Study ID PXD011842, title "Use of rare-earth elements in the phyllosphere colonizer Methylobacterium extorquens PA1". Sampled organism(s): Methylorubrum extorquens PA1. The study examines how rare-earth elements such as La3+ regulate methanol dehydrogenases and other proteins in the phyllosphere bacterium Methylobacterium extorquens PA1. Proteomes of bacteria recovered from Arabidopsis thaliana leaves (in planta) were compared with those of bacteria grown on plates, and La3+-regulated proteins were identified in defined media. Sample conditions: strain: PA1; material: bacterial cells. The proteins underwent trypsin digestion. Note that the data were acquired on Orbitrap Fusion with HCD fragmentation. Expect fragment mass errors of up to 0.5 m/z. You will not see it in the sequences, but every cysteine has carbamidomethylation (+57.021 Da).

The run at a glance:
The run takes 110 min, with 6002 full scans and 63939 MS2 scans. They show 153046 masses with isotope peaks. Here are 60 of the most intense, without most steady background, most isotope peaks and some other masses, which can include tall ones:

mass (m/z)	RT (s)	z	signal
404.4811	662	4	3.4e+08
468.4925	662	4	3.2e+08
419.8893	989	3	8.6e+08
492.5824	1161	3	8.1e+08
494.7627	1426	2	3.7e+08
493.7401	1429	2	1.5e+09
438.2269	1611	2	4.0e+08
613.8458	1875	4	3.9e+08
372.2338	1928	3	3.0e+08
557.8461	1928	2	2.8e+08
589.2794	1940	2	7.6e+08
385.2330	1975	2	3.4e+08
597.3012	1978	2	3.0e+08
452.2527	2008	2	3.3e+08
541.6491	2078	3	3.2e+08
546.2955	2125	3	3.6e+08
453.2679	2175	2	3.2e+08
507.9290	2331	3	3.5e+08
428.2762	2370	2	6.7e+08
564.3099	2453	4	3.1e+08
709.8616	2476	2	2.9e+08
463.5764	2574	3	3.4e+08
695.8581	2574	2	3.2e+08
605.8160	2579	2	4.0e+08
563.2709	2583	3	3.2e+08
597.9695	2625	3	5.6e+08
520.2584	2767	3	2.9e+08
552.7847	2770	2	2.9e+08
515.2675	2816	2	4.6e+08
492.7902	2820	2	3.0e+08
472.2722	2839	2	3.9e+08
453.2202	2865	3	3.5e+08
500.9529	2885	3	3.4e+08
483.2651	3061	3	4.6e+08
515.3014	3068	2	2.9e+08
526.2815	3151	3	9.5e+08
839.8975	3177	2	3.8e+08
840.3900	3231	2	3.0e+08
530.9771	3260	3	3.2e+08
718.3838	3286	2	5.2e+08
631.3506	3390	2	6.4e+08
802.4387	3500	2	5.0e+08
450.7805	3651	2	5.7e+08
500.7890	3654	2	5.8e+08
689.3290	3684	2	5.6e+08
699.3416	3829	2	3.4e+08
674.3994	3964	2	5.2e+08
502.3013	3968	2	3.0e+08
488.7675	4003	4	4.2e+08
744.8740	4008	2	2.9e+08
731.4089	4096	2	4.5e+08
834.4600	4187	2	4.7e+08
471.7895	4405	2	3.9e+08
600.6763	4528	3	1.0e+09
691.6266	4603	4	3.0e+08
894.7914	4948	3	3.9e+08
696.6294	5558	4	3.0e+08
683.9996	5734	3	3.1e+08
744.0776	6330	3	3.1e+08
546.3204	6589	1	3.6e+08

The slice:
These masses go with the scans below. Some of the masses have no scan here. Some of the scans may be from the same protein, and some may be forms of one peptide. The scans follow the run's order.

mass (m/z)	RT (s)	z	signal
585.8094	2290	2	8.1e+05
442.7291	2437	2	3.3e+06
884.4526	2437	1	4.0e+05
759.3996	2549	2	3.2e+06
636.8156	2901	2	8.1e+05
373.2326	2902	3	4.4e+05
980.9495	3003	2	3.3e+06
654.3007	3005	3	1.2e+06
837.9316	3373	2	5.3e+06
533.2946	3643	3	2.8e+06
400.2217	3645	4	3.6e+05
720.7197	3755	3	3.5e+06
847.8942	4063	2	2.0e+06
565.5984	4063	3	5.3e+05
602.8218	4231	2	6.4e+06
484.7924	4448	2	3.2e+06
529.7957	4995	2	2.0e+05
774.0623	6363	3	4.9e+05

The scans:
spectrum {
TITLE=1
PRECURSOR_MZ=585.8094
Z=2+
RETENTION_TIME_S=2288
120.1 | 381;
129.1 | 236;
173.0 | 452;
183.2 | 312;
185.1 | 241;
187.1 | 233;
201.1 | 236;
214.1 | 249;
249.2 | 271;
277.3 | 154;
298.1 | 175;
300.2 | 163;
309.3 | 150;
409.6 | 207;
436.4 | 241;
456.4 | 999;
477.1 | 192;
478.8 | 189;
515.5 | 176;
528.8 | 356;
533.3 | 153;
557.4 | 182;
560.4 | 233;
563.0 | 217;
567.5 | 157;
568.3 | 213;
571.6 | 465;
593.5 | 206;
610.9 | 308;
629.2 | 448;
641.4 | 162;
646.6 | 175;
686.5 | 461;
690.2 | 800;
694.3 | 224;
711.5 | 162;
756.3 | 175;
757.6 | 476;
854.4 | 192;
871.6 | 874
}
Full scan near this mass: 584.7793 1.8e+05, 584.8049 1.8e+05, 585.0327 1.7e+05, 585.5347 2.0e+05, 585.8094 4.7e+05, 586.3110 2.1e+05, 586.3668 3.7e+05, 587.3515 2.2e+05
Fragment annotation: 456.4 = y4, 571.6 = y5 +D, 686.5 = y6 +D, 757.6 = y7 +A, 871.6 = y8 +N, 436.4 = y8²⁺, 201.1 = b2 +VT, 300.2 = b3 +V, 183.2 = b2-H2O
Ranking:
#1 VTVNADDPALR, almost certain

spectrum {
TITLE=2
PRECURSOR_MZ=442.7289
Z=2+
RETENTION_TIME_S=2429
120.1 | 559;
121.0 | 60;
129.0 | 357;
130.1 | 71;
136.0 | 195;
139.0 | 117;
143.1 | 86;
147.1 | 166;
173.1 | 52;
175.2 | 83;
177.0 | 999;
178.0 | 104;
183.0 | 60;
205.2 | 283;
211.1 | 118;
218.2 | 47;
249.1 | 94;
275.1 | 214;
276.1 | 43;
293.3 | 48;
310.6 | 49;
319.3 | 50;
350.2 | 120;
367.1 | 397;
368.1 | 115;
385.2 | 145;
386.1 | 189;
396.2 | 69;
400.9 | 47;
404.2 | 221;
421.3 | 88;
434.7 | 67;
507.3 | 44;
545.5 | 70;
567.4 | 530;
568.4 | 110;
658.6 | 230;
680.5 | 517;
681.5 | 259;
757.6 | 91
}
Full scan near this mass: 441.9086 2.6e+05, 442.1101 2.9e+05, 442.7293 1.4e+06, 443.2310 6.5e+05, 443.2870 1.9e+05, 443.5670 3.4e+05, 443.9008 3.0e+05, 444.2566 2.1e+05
Fragment annotation: 147.1 = y1 +K, 218.2 = y2 +A, 275.1 = y3 +G, 404.2 = y4 +E, 567.4 = y5 +Y, 680.5 = y6 +L, 205.2 = b2 +GF, 129.0 = y1-H2O, 177.0 = a2, 120.1 = imm. F, 136.0 = imm. Y, 568.4 = y5 M+1, 681.5 = y6 M+1
Ranking:
#1 GFLYEGAK, almost certain

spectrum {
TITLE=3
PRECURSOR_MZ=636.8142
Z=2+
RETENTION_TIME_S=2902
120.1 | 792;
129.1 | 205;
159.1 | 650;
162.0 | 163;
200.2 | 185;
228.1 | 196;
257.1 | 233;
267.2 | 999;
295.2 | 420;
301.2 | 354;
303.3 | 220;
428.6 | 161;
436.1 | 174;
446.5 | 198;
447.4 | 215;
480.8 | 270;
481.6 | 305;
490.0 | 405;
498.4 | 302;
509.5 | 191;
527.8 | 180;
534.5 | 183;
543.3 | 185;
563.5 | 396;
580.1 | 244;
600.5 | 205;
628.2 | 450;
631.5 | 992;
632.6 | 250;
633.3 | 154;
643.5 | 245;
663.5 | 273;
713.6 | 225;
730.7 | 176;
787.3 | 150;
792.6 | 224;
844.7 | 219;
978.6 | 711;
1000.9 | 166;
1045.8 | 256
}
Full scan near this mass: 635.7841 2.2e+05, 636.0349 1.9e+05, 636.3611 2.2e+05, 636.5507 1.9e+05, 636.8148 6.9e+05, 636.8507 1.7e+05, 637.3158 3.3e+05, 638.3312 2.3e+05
Fragment annotation: 447.4 = y4, 663.5 = y6 +TD, 792.6 = y7 +E, 978.6 = y8 +W, 490.0 = y8²⁺, 563.5 = y9²⁺ +F, 295.2 = b2 +FF, 267.2 = a2, 628.2 = precursor-H2O²⁺, 159.1 = imm. W
Ranking:
#1 FFWETDKATK, highly likely

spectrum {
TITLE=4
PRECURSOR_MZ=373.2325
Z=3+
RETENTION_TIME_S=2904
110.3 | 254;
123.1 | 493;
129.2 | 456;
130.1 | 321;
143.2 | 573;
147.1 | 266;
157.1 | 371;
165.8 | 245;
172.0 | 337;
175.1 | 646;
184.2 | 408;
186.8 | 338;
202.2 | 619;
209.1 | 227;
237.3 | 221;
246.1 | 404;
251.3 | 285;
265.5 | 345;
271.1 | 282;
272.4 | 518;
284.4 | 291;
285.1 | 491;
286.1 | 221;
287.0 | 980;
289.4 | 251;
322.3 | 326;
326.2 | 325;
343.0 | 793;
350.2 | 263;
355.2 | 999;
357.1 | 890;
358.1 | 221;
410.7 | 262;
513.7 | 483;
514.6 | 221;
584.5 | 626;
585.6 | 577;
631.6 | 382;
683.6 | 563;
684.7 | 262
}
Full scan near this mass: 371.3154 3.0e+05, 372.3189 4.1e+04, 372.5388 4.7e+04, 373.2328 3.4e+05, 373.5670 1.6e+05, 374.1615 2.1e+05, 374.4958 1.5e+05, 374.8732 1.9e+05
Fragment annotation: 175.1 = y1 +R, 246.1 = y2 +A, 584.5 = y6, 683.6 = y7 +V, 410.7 = y8²⁺ +H, 157.1 = a2 or y1-H2O, 110.3 = imm. H, 684.7 = y7 M+1
Ranking:
#1 LALHVAGLPAR, almost certain

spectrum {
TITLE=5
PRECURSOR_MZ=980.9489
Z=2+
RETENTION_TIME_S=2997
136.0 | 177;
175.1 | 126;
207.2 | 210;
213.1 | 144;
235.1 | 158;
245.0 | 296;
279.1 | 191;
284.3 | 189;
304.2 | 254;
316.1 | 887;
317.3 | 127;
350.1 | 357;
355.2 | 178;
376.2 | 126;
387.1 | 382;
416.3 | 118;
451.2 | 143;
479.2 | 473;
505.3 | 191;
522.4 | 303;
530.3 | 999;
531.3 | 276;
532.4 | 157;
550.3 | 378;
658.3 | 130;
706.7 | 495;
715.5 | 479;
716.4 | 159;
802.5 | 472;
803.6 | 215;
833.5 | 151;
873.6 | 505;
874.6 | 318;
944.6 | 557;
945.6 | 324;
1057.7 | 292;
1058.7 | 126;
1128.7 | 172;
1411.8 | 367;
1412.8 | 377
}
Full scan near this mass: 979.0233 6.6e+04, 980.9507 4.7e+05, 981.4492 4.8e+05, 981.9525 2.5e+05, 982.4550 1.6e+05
Fragment annotation: 175.1 = y1 +R, 304.2 = y2 +E, 530.3 = y4 +PE, 715.5 = y6 +GQ, 802.5 = y7 +S, 873.6 = y8 +A, 944.6 = y9 +A, 1057.7 = y10 +L, 1128.7 = y11 +A, 1411.8 = y14 +PDA, 706.7 = y14²⁺, 235.1 = b2 +AY, 350.1 = b3 +D, 479.2 = b4 +E, 550.3 = b5 +A, 833.5 = b8 +PDA, 416.3 = y3-NH3, 207.2 = a2, 451.2 = a4, 136.0 = imm. Y, 531.3 = y4 M+1, 716.4 = y6 M+1, 803.6 = y7 M+1, 874.6 = y8 M+1, 945.6 = y9 M+1, 1058.7 = y10 M+1, 1412.8 = y14 M+1
Ranking:
#1 AYDEAPDAALAASGQPEER, almost certain

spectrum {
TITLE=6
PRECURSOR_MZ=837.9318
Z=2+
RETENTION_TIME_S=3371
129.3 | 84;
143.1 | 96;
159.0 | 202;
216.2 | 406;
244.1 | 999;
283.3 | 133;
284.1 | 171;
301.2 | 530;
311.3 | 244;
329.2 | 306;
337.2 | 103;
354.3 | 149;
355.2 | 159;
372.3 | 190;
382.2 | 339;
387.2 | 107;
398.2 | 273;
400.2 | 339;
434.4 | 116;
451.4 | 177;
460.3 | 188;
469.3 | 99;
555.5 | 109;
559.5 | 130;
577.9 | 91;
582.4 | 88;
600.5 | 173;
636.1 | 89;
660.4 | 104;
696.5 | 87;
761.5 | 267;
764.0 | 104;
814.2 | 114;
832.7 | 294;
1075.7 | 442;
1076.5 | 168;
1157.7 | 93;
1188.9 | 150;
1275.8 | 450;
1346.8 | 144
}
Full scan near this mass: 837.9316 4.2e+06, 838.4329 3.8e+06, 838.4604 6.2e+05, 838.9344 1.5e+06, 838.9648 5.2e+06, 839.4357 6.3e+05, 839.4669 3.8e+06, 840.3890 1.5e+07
Fragment annotation: 244.1 = y2 +PK, 460.3 = y4 +TD, 559.5 = y5 +V, 660.4 = y6 +T, 761.5 = y7 +T, 832.7 = y8 +A, 1075.7 = y10 +DQ, 1188.9 = y11 +L, 1275.8 = y12 +S, 1346.8 = y13 +A, 159.0 = b2 +SA, 216.2 = b3 +G, 329.2 = b4 +L, 400.2 = b5 +A, 600.5 = b7 +SL, 129.3 = y1-H2O, 311.3 = b4-H2O, 382.2 = b5-H2O, 469.3 = b6-H2O, 582.4 = b7-H2O, 301.2 = a4, 372.3 = a5
Ranking:
#1 SAGLASLDQATTVTDPK, almost certain

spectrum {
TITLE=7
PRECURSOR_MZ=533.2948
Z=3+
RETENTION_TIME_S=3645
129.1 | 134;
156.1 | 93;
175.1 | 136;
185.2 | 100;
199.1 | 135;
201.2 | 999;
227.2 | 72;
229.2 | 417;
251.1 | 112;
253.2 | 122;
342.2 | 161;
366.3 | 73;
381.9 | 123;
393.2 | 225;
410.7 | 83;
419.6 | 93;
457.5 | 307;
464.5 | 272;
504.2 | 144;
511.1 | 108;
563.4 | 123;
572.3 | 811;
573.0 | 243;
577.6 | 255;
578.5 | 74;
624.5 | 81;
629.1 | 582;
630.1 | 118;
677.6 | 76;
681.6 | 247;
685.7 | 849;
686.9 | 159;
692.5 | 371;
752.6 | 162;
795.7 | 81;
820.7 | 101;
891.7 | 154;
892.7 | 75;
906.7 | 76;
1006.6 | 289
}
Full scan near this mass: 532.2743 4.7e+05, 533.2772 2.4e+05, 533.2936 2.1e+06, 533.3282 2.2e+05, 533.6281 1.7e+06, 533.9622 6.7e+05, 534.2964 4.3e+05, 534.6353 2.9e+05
Fragment annotation: 175.1 = y1 +R, 393.2 = y3 +FA, 464.5 = y4 +A, 577.6 = y5 +L, 692.5 = y6 +D, 820.7 = y7 +K, 410.7 = y7²⁺, 891.7 = y8 +A, 1006.6 = y9 +D, 504.2 = y9²⁺, 572.3 = y10²⁺ +H, 629.1 = y11²⁺ +L, 685.7 = y12²⁺ +I, 457.5 = y12³⁺, 229.2 = b2 +DI, 342.2 = b3 +I, 906.7 = b8, 563.4 = y10-H2O²⁺, 201.2 = a2, 578.5 = y5 M+1, 892.7 = y8 M+1
Ranking:
#1 DIILHDAKDLAFAR, almost certain

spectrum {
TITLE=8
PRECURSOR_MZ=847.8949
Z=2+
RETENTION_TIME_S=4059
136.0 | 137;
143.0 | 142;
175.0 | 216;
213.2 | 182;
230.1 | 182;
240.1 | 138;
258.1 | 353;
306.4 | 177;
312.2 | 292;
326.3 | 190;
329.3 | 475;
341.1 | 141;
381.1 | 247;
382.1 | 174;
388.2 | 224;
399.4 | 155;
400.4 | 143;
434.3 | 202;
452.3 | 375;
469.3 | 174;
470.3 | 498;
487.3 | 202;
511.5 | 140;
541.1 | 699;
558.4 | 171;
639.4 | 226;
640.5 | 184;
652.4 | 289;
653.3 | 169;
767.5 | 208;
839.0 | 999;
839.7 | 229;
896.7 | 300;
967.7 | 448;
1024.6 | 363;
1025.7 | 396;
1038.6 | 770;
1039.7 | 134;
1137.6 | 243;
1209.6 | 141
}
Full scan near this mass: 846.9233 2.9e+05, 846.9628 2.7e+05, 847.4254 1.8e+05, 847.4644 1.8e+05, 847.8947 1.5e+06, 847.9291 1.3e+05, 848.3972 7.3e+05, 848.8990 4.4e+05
Fragment annotation: 306.4 = y2 +MR, 434.3 = y4 +GA, 652.4 = y6 +FA, 767.5 = y7 +D, 896.7 = y8 +E, 967.7 = y9 +A, 1038.6 = y10 +A, 1137.6 = y11 +V, 258.1 = b2 +QE, 329.3 = b3 +A, 487.3 = b5 +SA, 558.4 = b6 +A, 240.1 = b2-H2O, 312.2 = b3-NH3, 399.4 = b4-NH3, 469.3 = b5-H2O, 470.3 = b5-NH3, 639.4 = b7-H2O, 230.1 = a2, 839.0 = precursor-H2O²⁺, 1039.7 = y10 M+1
Ranking:
#1 QEASAAVAAEDFAGAMR, almost certain

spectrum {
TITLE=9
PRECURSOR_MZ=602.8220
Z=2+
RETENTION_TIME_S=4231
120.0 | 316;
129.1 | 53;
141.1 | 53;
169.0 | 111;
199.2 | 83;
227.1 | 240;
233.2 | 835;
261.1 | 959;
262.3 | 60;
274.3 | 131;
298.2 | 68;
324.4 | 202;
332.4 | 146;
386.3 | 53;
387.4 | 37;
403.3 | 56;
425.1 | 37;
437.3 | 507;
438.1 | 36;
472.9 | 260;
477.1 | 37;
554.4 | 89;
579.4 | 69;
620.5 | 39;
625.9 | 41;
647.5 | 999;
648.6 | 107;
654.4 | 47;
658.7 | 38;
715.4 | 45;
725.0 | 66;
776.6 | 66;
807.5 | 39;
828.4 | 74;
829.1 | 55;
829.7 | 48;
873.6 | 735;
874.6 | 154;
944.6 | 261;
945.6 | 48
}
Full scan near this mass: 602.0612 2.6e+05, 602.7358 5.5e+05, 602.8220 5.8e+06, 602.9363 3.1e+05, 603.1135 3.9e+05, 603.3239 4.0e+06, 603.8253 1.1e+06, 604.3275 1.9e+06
Fragment annotation: 274.3 = y2 +VR, 403.3 = y3 +E, 647.5 = y5 +PF, 324.4 = y5²⁺, 776.6 = y6 +E, 873.6 = y7 +P, 437.3 = y7²⁺, 944.6 = y8 +A, 472.9 = y8²⁺, 261.1 = b2 +FL, 332.4 = b3 +A, 386.3 = y3-NH3, 233.2 = a2, 648.6 = y5 M+1, 874.6 = y7 M+1, 945.6 = y8 M+1
Ranking:
#1 FLAPEPFEVR, almost certain

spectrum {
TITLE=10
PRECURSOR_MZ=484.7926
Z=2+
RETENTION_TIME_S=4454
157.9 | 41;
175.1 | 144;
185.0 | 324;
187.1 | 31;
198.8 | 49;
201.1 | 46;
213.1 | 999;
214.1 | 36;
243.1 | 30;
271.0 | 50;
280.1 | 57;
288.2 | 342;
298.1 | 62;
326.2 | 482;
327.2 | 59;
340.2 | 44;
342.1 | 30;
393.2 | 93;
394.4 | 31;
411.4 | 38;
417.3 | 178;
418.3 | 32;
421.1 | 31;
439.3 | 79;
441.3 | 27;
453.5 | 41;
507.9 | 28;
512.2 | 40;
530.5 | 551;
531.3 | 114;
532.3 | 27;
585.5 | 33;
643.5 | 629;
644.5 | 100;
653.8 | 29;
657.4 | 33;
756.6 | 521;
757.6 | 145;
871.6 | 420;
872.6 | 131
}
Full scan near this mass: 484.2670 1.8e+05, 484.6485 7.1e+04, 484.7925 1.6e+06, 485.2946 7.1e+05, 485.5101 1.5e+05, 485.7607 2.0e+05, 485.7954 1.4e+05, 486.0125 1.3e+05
Fragment annotation: 175.1 = y1 +R, 288.2 = y2 +L, 417.3 = y3 +E, 530.5 = y4 +L, 643.5 = y5 +L, 756.6 = y6 +L, 871.6 = y7 +D, 213.1 = b2 +PD, 326.2 = b3 +L, 439.3 = b4 +L, 411.4 = a4, 418.3 = y3 M+1, 531.3 = y4 M+1, 644.5 = y5 M+1, 757.6 = y6 M+1, 872.6 = y7 M+1
Ranking:
#1 PDLLLELR, almost certain

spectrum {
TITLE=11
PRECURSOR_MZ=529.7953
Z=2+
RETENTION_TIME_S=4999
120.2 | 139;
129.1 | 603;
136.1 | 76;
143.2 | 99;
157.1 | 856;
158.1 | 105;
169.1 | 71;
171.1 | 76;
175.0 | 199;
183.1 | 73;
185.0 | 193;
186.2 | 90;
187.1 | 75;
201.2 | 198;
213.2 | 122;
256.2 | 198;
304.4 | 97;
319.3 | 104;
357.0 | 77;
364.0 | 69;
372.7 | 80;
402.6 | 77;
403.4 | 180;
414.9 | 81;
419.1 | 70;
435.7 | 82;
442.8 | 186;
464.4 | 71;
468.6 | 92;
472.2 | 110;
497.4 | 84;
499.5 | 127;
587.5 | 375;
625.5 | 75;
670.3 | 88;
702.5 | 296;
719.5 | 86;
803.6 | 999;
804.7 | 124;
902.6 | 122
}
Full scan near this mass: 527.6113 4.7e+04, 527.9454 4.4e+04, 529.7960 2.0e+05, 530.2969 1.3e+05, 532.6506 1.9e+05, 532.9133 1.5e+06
Fragment annotation: 175.0 = y1 +R, 304.4 = y2 +E, 403.4 = y3 +V, 587.5 = y5 +AL, 702.5 = y6 +D, 803.6 = y7 +T, 402.6 = y7²⁺, 902.6 = y8 +V, 157.1 = b1 +[Carbamyl]-L, 256.2 = b2 +V, 472.2 = b4 +TD, 499.5 = y4-NH3, 129.1 = a1, 804.7 = y7 M+1
Ranking:
#1 [Carbamyl]-LVTDALVER, highly likely

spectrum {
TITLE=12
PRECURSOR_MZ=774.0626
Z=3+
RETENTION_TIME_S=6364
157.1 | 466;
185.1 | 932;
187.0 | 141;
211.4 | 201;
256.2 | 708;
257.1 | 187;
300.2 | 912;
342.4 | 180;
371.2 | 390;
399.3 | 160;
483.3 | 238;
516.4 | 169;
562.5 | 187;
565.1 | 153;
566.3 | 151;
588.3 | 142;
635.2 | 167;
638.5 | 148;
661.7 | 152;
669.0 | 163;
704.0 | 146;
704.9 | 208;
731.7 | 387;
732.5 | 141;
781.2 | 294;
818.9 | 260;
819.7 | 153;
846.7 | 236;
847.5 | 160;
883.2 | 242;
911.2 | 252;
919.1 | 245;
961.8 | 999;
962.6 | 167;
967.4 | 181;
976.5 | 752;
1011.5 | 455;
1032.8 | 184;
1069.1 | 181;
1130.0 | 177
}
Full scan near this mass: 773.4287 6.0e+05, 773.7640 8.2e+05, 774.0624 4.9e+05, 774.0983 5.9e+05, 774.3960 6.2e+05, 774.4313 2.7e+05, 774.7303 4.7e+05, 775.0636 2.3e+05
Fragment annotation: 516.4 = y9²⁺, 565.1 = y10²⁺ +P, 638.5 = y11²⁺ +F, 731.7 = y13²⁺ +GE, 781.2 = y14²⁺ +V, 846.7 = y15²⁺ +M, 911.2 = y16²⁺ +E, 961.8 = y17²⁺ +T, 1011.5 = y18²⁺ +V, 187.0 = b2 +AD, 300.2 = b3 +L, 399.3 = b4 +V
Ranking:
#1 ADLVTEMVGEFPELQGLMGRK, almost certain

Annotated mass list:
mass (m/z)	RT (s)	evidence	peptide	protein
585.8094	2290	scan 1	VTVNADDPALR	glyS
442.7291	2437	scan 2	GFLYEGAK	glyS
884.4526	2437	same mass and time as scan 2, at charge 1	GFLYEGAK	glyS
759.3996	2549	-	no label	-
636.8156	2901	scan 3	FFWETDKATK	glyS
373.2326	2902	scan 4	LALHVAGLPAR	glyS
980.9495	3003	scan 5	AYDEAPDAALAASGQPEER	glyS
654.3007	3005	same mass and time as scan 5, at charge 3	AYDEAPDAALAASGQPEER	glyS
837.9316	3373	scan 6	SAGLASLDQATTVTDPK	glyS
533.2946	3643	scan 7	DIILHDAKDLAFAR	glyS
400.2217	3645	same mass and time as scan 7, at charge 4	DIILHDAKDLAFAR	glyS
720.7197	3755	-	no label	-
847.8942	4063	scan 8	QEASAAVAAEDFAGAMR	glyS
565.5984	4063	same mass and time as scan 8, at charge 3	QEASAAVAAEDFAGAMR	glyS
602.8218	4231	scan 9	FLAPEPFEVR	glyS
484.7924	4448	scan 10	PDLLLELR	glyS
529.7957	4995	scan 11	[Carbamyl]-LVTDALVER	glyS
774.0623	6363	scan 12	ADLVTEMVGEFPELQGLMGRK	glyS

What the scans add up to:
- Scans 1, 2, 3, 4, 5, 6, 7, 8, 9, 10, 11 and 12: 12 peptides of Glycine--tRNA ligase beta subunit (glyS, B7KUK7, Methylorubrum extorquens). These scans cover residues 2-9, 28-44, 52-62, 88-104, 194-203, 226-239, 336-345, 399-419, 600-618, 629-645 and 661-671 of its 696 residues.